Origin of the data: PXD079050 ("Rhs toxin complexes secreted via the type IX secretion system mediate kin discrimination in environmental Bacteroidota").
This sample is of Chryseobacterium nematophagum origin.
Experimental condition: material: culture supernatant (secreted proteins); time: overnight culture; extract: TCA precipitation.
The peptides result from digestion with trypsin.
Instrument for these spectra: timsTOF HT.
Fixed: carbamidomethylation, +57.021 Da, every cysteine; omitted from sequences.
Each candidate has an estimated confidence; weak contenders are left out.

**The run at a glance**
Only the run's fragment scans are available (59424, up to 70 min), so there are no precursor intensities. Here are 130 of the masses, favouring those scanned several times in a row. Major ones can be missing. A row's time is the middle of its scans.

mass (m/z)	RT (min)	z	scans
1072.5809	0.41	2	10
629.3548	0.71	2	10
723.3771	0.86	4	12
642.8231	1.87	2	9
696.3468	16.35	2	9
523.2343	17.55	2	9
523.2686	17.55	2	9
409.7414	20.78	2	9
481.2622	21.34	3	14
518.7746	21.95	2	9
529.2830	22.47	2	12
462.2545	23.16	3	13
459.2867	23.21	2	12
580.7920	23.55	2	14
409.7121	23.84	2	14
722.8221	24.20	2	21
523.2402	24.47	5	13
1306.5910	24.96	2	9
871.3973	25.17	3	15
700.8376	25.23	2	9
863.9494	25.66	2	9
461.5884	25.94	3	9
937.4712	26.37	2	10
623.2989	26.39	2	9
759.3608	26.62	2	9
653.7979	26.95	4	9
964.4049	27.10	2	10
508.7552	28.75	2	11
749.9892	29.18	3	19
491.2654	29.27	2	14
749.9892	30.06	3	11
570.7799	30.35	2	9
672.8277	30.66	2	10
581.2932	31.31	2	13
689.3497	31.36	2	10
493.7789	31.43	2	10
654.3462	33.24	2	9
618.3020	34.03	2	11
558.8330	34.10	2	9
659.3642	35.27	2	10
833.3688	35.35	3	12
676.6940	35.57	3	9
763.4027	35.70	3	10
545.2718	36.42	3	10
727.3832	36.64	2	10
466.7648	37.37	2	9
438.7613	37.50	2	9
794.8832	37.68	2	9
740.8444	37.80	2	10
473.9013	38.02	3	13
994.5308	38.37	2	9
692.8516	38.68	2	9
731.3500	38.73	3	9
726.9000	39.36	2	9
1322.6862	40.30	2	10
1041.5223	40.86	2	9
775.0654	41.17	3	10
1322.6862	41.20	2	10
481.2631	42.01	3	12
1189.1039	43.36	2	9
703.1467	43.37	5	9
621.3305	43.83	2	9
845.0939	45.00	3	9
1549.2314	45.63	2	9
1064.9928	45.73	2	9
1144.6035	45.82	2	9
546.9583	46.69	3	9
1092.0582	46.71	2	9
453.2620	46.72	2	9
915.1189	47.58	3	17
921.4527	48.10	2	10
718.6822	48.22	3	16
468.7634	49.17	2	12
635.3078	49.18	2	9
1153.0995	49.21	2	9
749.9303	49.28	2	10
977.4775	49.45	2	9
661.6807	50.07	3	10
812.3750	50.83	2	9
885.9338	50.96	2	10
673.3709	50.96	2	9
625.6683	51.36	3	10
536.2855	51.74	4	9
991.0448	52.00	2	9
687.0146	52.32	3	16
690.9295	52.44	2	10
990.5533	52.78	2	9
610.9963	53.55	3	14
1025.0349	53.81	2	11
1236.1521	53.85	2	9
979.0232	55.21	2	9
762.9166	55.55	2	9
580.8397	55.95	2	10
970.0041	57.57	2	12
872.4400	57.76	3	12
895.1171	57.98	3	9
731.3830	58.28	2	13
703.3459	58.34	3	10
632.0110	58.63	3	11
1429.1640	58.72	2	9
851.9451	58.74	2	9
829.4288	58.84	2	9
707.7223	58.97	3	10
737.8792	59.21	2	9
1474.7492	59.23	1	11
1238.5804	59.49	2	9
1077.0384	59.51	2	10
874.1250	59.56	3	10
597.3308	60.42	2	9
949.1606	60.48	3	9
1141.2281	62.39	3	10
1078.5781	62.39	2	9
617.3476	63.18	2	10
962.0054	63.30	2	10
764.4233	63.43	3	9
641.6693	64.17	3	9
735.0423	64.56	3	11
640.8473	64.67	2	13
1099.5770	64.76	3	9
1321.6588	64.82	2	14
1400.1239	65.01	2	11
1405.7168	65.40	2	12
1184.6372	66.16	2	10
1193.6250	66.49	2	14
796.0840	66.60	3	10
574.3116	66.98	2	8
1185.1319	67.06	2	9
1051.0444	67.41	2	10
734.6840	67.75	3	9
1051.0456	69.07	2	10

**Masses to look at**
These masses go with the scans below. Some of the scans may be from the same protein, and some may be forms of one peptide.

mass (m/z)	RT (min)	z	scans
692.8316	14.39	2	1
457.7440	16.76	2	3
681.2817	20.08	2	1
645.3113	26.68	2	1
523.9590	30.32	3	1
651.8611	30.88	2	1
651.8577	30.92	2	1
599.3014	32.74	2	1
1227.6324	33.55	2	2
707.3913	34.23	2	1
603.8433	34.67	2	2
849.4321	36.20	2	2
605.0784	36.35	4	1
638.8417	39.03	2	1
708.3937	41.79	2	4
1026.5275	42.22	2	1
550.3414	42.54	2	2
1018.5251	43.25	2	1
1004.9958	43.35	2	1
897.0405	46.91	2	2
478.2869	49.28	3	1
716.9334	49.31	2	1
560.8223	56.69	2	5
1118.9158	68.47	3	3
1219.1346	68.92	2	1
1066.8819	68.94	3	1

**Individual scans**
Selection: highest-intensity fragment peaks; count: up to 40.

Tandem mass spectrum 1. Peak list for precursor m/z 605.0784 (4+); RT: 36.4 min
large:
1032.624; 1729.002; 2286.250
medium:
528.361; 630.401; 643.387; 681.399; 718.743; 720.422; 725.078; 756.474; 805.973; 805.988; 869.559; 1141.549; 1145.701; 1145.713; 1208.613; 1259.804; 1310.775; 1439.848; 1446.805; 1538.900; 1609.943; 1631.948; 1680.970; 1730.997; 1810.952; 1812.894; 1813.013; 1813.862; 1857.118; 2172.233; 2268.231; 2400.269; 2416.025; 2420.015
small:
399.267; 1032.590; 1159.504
Putative peptide: MDEGQKPSTGQLIYLIDKKPR
Confidence: 0.99
Peak identities:
- y4, 528.361
- y5, 643.387
- y18^3, 681.399
- y6, 756.474
- y7, 869.559
- y8, 1032.624
- y9, 1145.701
- b11, 1159.504
- y14, 1631.948
- y15, 1729.002
- y16, 1857.118
- y20-H2O, 2268.231
- y20, 2286.250

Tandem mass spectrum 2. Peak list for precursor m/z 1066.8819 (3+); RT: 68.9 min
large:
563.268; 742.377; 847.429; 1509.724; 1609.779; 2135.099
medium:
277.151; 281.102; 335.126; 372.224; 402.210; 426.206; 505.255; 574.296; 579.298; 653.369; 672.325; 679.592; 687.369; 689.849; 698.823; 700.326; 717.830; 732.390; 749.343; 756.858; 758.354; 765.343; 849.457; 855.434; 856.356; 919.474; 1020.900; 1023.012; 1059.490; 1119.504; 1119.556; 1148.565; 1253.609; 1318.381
Putative peptide: LVEYNIDNGTNYLVVLGTTAEAATLSAEEK
Confidence: 0.60
Peak identities:
- y5, 563.268
- b6, 732.390
- b7, 847.429
- y9, 919.474
- y11, 1119.556
- b13, 1509.724

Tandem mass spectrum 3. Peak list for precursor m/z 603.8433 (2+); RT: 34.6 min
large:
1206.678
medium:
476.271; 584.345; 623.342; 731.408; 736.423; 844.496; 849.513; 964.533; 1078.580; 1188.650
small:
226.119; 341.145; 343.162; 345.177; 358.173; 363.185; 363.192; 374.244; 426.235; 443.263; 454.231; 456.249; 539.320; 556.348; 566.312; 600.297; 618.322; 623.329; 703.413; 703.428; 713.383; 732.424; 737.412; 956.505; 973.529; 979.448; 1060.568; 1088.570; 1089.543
Putative peptide: KNDIIFLESK
Confidence: 0.99
Peak identities:
- b2-NH3, 226.119
- b3-NH3, 341.145
- int(NDI), 343.162
- y3-H2O, 345.177
- b3, 358.173
- y3, 363.185
- int(IIF), 374.244
- b4-NH3, 454.231
- int(NDII), 456.249
- y4, 476.271
- a5, 556.348
- b5, 584.345
- y5, 623.342
- a6, 703.413
- b6, 731.408
- y6, 736.423
- b7, 844.496
- y7, 849.513
- b8-NH3, 956.505
- y8, 964.533
- b8, 973.529
- b9, 1060.568
- y9, 1078.580
- p, 1206.678

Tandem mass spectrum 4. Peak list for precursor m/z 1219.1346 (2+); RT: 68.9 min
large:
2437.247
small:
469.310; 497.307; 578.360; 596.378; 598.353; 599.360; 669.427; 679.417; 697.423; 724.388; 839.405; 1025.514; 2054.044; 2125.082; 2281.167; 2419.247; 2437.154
Putative peptide: GVGVALVTPFNEDLSVDFESLTK
Confidence: 0.90
Peak identities:
- a6, 469.310
- b6, 497.307
- b7-H2O, 578.360
- b7, 596.378
- a8, 669.427
- b8-H2O, 679.417
- b8, 697.423
- y6, 724.388
- y7, 839.405
- y9, 1025.514
- y18, 2054.044
- y19, 2125.082
- y21, 2281.167
- p, 2437.247

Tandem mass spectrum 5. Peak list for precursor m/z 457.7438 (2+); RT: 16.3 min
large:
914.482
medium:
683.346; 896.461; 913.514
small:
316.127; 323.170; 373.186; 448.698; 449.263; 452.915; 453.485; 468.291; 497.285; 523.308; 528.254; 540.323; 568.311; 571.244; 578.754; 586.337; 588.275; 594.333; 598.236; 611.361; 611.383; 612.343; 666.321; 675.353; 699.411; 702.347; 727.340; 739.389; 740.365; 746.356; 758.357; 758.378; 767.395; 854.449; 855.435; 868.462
Putative peptide: AEQRTPGR
Confidence: 0.35
Peak identities:
- y5, 586.337
- b6-NH3, 666.321
- b6, 683.346
- b7, 740.365
- p, 914.482

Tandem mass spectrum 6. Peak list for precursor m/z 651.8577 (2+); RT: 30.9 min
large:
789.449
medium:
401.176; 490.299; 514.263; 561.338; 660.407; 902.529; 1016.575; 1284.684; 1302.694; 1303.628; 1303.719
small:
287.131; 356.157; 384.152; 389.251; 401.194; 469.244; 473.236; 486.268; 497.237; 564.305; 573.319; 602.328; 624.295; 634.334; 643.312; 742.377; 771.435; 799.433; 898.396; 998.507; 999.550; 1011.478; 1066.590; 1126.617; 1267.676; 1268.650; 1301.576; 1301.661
Putative peptide: TGQNIEVATTLR
Confidence: 0.99
Peak identities:
- b3, 287.131
- b4-NH3, 384.152
- y3, 389.251
- b4, 401.176
- a5, 486.268
- y4, 490.299
- b5-NH3, 497.237
- b5, 514.263
- y5, 561.338
- y10-NH3^2, 564.305
- b6, 643.312
- y6, 660.407
- b7, 742.377
- y7-H2O, 771.435
- y7, 789.449
- y8, 902.529
- y9-NH3, 999.550
- y9, 1016.575
- y10-H2O, 1126.617

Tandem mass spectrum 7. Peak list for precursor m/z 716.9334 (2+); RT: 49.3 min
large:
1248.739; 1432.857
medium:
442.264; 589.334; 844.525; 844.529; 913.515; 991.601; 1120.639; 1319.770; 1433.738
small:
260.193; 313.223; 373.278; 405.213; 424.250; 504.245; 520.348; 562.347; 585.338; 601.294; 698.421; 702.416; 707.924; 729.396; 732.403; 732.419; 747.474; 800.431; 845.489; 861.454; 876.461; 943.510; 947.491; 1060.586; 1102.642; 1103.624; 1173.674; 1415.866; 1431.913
Putative peptide: LAKEFPNLFLIK
Confidence: 0.99
Peak identities:
- y2, 260.193
- b3, 313.223
- y3, 373.278
- int(KEF), 405.213
- b4-H2O, 424.250
- b4, 442.264
- y4, 520.348
- int(PNLFL), 585.338
- b5, 589.334
- int(PNLFLI), 698.421
- p-H2O^2, 707.924
- y6, 747.474
- b7, 800.431
- y7, 844.529
- b8, 913.515
- y8, 991.601
- b9, 1060.586
- y9-H2O, 1102.642
- y9-NH3, 1103.624
- y9, 1120.639
- b10, 1173.674
- y10, 1248.739
- y11, 1319.770
- p, 1432.857

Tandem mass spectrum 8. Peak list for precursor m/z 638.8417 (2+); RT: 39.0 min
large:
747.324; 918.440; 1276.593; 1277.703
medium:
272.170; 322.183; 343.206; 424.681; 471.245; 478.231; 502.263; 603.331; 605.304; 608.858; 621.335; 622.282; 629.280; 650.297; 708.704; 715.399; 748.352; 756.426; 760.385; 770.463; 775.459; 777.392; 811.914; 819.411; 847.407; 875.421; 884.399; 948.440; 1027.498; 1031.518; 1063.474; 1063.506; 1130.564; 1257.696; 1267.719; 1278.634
Putative peptide: unassigned

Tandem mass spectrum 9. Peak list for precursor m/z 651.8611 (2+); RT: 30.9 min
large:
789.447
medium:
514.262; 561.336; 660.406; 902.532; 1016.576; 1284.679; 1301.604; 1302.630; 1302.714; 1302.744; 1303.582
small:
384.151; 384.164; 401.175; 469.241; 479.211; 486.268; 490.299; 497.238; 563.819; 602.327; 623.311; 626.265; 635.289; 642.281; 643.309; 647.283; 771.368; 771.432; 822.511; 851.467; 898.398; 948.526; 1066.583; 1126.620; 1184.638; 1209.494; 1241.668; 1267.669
Same precursor as scan 6 and at about the same time. The peaks in common include scan 6's b5, b6, y4, y5, y6, y7, y8 and y9.
Putative peptide: TGQNIEVATTLR
Confidence: 0.99
Peak identities:
- b4-NH3, 384.151
- b4, 401.175
- a5, 486.268
- y4, 490.299
- b5-NH3, 497.238
- b5, 514.262
- y5, 561.336
- y10-H2O^2, 563.819
- b6, 643.309
- y6, 660.406
- y7-H2O, 771.432
- y7, 789.447
- y8, 902.532
- y9, 1016.576
- y10-H2O, 1126.620
- y11-NH3, 1184.638

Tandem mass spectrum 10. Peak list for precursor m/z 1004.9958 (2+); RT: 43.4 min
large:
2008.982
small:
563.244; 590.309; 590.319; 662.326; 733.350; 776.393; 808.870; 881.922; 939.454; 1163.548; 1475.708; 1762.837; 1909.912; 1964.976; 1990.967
Putative peptide: VFTNAEALHSYWNTLDK
Confidence: 0.99
Peak identities:
- y5, 590.319
- b7, 733.350
- y6, 776.393
- b14-H2O^2, 808.870
- y15^2, 881.922
- y7, 939.454
- y9, 1163.548
- y15, 1762.837
- y16, 1909.912
- p, 2008.982

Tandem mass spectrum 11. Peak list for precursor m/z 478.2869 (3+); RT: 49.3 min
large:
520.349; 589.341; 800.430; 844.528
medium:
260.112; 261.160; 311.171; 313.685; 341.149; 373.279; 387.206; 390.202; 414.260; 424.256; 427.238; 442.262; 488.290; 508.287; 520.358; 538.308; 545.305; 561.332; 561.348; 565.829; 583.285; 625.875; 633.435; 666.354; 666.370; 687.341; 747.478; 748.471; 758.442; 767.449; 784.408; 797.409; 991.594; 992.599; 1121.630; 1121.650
The same neutral mass as scan 7, in a different charge state and at about the same time. Shared peaks include scan 7's b4, b5, b7, y3, y4, y6, y7 and y8.
Putative peptide: LAKEFPNLFLIK
Confidence: 0.90
Peak identities:
- int(LF), 261.160
- y3, 373.279
- y7-NH3^2, 414.260
- b4-H2O, 424.256
- b4, 442.262
- int(NLFL), 488.290
- y4, 520.349
- b5, 589.341
- y5, 633.435
- y6, 747.478
- b7, 800.430
- y7, 844.528
- y8, 991.594
- y8+i, 992.599

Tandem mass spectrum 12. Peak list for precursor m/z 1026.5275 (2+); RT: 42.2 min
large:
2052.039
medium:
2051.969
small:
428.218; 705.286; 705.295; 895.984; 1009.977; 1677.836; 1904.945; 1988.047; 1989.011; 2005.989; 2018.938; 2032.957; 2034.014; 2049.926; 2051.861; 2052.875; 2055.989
Putative peptide: M[Oxidation]DEGQKPSTGQLIYLIDK
Confidence: 0.60
Peak identities:
- b6, 705.286
- b15, 1677.836
- p, 2052.039

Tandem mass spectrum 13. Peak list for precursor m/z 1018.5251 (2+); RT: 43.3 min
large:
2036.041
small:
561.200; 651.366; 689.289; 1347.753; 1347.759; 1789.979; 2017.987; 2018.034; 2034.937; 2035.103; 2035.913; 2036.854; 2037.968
Putative peptide: MDEGQKPSTGQLIYLIDK
Confidence: 0.60
Peak identities:
- b5, 561.200
- y5, 651.366
- b6, 689.289
- y12, 1347.753
- y16, 1789.979
- p, 2036.041

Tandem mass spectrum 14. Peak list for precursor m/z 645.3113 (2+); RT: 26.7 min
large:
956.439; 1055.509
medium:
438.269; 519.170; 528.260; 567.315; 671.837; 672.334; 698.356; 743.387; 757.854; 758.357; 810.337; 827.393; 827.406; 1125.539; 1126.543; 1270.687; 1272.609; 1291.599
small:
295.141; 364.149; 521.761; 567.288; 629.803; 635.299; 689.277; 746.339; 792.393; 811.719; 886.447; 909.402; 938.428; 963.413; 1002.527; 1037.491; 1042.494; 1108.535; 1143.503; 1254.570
Putative peptide: YAVEEMEKYK
Confidence: 0.99
Peak identities:
- y3, 438.269
- y8^2, 528.260
- y4, 567.315
- y5, 698.356
- y6, 827.393
- y7-H2O, 938.428
- y7, 956.439
- b8-NH3, 963.413
- y8-H2O, 1037.491
- y8, 1055.509
- y9-H2O, 1108.535
- y9, 1126.543
- b9, 1143.503

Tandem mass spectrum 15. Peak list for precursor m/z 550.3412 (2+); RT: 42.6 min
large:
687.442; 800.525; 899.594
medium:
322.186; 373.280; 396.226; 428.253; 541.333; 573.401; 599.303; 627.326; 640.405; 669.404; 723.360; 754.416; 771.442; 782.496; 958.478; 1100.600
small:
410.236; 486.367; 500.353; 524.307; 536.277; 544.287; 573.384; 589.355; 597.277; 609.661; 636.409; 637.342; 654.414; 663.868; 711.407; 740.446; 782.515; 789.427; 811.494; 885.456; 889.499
Putative peptide: AEVLNSILIK
Confidence: 0.99
Peak identities:
- y3, 373.280
- int(LNSI), 428.253
- y4, 486.367
- p-H2O^2, 541.333
- y5, 573.401
- y6, 687.442
- y7-H2O, 782.515
- y7, 800.525
- y8, 899.594

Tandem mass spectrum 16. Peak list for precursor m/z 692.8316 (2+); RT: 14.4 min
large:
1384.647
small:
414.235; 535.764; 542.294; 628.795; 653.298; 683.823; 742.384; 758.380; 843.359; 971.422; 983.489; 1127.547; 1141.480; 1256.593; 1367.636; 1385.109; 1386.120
Putative peptide: RINGTNEDYFR
Confidence: 0.60
Peak identities:
- b5, 542.294
- p-H2O^2, 683.823
- y6, 843.359

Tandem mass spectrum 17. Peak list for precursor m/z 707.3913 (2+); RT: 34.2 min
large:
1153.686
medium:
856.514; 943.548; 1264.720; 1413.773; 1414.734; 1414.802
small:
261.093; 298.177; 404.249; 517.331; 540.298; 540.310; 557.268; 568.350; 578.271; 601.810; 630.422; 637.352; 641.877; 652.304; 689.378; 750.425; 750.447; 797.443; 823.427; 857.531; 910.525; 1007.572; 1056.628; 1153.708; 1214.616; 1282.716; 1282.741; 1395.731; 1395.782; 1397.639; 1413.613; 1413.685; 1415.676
Putative peptide: MEPISPELIKEK
Confidence: 0.99
Peak identities:
- b2, 261.093
- int(PIS), 298.177
- y3, 404.249
- y4, 517.331
- y10-H2O^2, 568.350
- y5, 630.422
- int(PISPEL), 637.352
- y11^2, 641.877
- y7, 856.514
- y8, 943.548
- y9, 1056.628
- y10, 1153.686
- y11-H2O, 1264.720
- y11, 1282.716
- p, 1413.773

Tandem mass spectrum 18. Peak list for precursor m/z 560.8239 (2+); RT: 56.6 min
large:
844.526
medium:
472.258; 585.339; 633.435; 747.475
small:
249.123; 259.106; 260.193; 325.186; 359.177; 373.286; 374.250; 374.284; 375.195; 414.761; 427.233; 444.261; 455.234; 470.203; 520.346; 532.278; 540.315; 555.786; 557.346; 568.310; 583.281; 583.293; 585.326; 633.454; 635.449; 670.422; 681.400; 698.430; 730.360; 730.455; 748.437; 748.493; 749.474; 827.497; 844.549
Against scan 11, this peptide measures about 312.21 Da lighter. Recurring here: scan 11's y3, y4, y5, y6 and y7.
Putative peptide: EFPNLFLIK
Confidence: 0.99
Peak identities:
- a2, 249.123
- b2-H2O, 259.106
- y2, 260.193
- int(PNL), 325.186
- y3, 373.286
- b4-H2O, 470.203
- y4, 520.346
- b5-H2O, 583.293
- int(PNLFL), 585.339
- y5, 633.435
- b6-H2O, 730.360
- y6-NH3, 730.455
- y6, 747.475
- y7-NH3, 827.497
- y7, 844.526

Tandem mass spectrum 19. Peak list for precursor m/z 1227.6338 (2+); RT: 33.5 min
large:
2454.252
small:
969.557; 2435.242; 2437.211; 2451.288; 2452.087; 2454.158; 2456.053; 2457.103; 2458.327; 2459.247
Putative peptide: TKEPVTLTVPYNQTSYTQQQK
Confidence: 0.60
Peak identities:
- b9, 969.557
- p, 2454.252

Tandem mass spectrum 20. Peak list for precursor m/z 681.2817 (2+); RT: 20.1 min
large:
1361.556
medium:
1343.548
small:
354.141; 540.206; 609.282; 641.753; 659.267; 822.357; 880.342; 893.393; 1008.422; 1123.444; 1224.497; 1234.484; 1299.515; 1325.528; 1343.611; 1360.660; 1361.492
Putative peptide: HTDDAPNECFR
Confidence: 0.99
Peak identities:
- b3, 354.141
- b5, 540.206
- y6, 822.357
- b8, 880.342
- y7, 893.393
- y8, 1008.422
- y9, 1123.444
- y10, 1224.497
- p, 1361.556

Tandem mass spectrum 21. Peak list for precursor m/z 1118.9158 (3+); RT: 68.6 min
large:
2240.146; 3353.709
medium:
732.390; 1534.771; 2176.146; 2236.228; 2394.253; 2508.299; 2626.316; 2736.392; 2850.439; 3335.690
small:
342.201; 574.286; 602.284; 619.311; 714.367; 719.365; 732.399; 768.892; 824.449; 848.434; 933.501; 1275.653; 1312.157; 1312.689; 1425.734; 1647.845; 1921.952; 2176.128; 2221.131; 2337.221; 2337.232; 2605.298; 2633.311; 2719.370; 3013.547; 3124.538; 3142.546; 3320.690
Putative peptide: LVEYNIDNGTNYLVVLGTTAEAATLSAEEKR
Confidence: 0.90
Peak identities:
- b3, 342.201
- b5-NH3, 602.284
- b5, 619.311
- y6, 719.365
- b6, 732.390
- y8, 933.501
- y12, 1275.653
- y25^2, 1312.157
- y27^2, 1425.734
- y15, 1534.771
- y16, 1647.845
- y22, 2337.232
- y23, 2394.253
- y24, 2508.299
- y25-H2O, 2605.298
- y26-NH3, 2719.370
- y26, 2736.392
- y27, 2850.439
- y28, 3013.547
- y29-H2O, 3124.538
- y29, 3142.546

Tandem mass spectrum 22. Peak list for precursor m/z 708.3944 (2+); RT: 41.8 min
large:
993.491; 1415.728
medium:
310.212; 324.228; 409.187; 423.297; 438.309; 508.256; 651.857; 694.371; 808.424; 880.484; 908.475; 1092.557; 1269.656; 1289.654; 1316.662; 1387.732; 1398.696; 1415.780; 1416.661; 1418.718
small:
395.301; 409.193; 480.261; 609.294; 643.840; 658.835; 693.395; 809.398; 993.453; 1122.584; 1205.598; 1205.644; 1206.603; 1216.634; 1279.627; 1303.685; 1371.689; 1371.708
Putative peptide: LPLVPASEGLYEK
Confidence: 0.90
Peak identities:
- int(PLV), 310.212
- b3, 324.228
- a4, 395.301
- b4, 423.297
- y12^2, 651.857
- y9, 993.491
- y10, 1092.557
- y11, 1205.644
- p, 1415.780

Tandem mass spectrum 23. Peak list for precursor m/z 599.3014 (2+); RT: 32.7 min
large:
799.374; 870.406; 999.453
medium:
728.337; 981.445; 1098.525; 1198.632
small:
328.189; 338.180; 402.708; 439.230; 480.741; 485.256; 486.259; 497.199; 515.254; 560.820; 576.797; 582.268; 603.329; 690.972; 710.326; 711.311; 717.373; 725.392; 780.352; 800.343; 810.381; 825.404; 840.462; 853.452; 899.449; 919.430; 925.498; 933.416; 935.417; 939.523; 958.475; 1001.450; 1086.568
Putative peptide: VVEAAENYFR
Confidence: 0.99
Peak identities:
- b3, 328.189
- y3, 485.256
- y4-NH3, 582.268
- y5-H2O, 710.326
- y5-NH3, 711.311
- y5, 728.337
- y6, 799.374
- y7, 870.406
- y8-H2O, 981.445
- y8, 999.453
- y9, 1098.525

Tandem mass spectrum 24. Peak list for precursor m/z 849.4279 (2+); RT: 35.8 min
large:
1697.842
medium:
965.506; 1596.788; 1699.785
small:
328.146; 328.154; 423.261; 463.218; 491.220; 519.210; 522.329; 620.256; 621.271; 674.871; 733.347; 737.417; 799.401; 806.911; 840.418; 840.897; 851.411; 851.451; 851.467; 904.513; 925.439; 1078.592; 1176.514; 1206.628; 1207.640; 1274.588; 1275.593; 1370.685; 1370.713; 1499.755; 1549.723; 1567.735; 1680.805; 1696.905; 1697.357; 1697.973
Putative peptide: TPEYEINNSQVYLK
Confidence: 0.99
Peak identities:
- b3, 328.154
- y3, 423.261
- a4, 463.218
- b4, 491.220
- int(PEYE), 519.210
- y4, 522.329
- b5, 620.256
- b6, 733.347
- y6, 737.417
- p-H2O^2, 840.418
- p-NH3^2, 840.897
- y7, 851.467
- y8, 965.506
- y9, 1078.592
- b10, 1176.514
- y10, 1207.640
- b11, 1275.593
- y11, 1370.685
- y12, 1499.755
- y13, 1596.788
- p, 1697.842

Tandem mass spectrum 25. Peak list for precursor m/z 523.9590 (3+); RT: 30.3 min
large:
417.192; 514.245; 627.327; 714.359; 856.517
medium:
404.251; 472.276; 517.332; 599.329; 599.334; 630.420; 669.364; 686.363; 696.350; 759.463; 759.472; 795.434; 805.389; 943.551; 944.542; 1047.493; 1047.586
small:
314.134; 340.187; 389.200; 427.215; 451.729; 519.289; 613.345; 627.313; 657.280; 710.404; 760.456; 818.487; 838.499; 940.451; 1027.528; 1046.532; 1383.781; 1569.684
Relative to scan 17, the neutral mass is about 156.09 Da heavier. Recurring here: that scan's y3, y4, y5, y7 and y8.
Putative peptide: RMEPISPELIKEK
Confidence: 0.99
Peak identities:
- int(SPE), 314.134
- int(EPI), 340.187
- a3, 389.200
- y3, 404.251
- b3, 417.192
- y8^2, 472.276
- b4, 514.245
- y4, 517.332
- a5, 599.334
- b5, 627.327
- y5, 630.420
- a6, 686.363
- b6-H2O, 696.350
- int(PELIKE), 710.404
- b6, 714.359
- y6, 759.463
- y7-H2O, 838.499
- y7, 856.517
- b8, 940.451
- y8, 943.551

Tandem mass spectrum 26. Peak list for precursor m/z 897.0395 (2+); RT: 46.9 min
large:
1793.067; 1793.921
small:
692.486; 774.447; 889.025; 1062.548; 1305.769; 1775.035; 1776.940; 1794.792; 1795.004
Putative peptide: RLPLVLGIGGNNTLEVK
Confidence: 0.60
Peak identities:
- b6, 692.486
- b15^2, 774.447
- b13, 1305.769
- p, 1793.067

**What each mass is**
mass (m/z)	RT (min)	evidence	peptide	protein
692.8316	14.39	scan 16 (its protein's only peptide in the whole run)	RINGTNEDYFR (uncertain)	Conjugal transfer protein TraK (A0A3M7TNT3), if the peptide is right (rests on one peptide)
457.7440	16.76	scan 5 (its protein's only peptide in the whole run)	AEQRTPGR (only a guess)	TonB-dependent receptor (A0A3M7TMJ1), if the peptide is right (rests on one peptide)
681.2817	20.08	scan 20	HTDDAPNECFR	LysM peptidoglycan-binding domain-containing protein (A0A3M7LBL0)
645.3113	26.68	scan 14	YAVEEMEKYK	LysM peptidoglycan-binding domain-containing protein (A0A3M7LBL0)
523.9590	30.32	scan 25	RMEPISPELIKEK	Peptidoglycan synthetase (A0A3M7LBN4)
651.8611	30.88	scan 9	TGQNIEVATTLR	dapA
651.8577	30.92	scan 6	TGQNIEVATTLR	dapA
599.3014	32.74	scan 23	VVEAAENYFR	Peptidoglycan synthetase (A0A3M7LBN4)
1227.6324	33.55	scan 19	TKEPVTLTVPYNQTSYTQQQK (uncertain)	LysM peptidoglycan-binding domain-containing protein (A0A3M7LBL0), if the peptide is right
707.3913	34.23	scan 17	MEPISPELIKEK	Peptidoglycan synthetase (A0A3M7LBN4)
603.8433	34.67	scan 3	KNDIIFLESK	LysM peptidoglycan-binding domain-containing protein (A0A3M7LBL0)
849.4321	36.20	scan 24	TPEYEINNSQVYLK	Peptidoglycan synthetase (A0A3M7LBN4)
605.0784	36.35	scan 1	MDEGQKPSTGQLIYLIDKKPR	LysM peptidoglycan-binding domain-containing protein (A0A3M7LBL0)
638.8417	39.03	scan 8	unknown	-
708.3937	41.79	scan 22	LPLVPASEGLYEK	dapA
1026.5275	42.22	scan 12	M[Oxidation]DEGQKPSTGQLIYLIDK (uncertain)	LysM peptidoglycan-binding domain-containing protein (A0A3M7LBL0), if the peptide is right
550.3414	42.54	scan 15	AEVLNSILIK	LysM peptidoglycan-binding domain-containing protein (A0A3M7LBL0)
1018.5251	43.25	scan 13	MDEGQKPSTGQLIYLIDK (uncertain)	LysM peptidoglycan-binding domain-containing protein (A0A3M7LBL0), if the peptide is right
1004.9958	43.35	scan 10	VFTNAEALHSYWNTLDK	Peptidoglycan synthetase (A0A3M7LBN4)
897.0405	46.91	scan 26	RLPLVLGIGGNNTLEVK (uncertain)	dapA, if the peptide is right
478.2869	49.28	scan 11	LAKEFPNLFLIK	dapA
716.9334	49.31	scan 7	LAKEFPNLFLIK	dapA
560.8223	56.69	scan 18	EFPNLFLIK	dapA
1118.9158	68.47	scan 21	LVEYNIDNGTNYLVVLGTTAEAATLSAEEKR	dapA
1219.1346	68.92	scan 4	GVGVALVTPFNEDLSVDFESLTK	dapA
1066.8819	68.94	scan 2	LVEYNIDNGTNYLVVLGTTAEAATLSAEEK (uncertain)	dapA, if the peptide is right

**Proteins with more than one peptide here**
- Scans 1, 3, 14, 15 and 20: 5 peptides of LysM peptidoglycan-binding domain-containing protein (D1632_07325, A0A3M7LBL0). These scans cover residues 34-43, 87-97, 230-239, 284-293 and 330-350 of its 351 residues. Scans 12, 13 and 19 may belong here too.
- Scans 4, 6, 7, 9, 11, 18, 21 and 22: 6 peptides of 4-hydroxy-tetrahydrodipicolinate synthase (dapA, A0A3M7LAL7). These scans cover residues 6-59, 140-163 and 270-282 of its 290 residues. Scans 2 and 26 may belong here too.
- Scans 10, 17, 23, 24 and 25: 5 peptides of Peptidoglycan synthetase (D1632_14985, A0A3M7LBN4). These scans cover residues 230-239, 245-258, 389-401 and 409-425 of its 445 residues.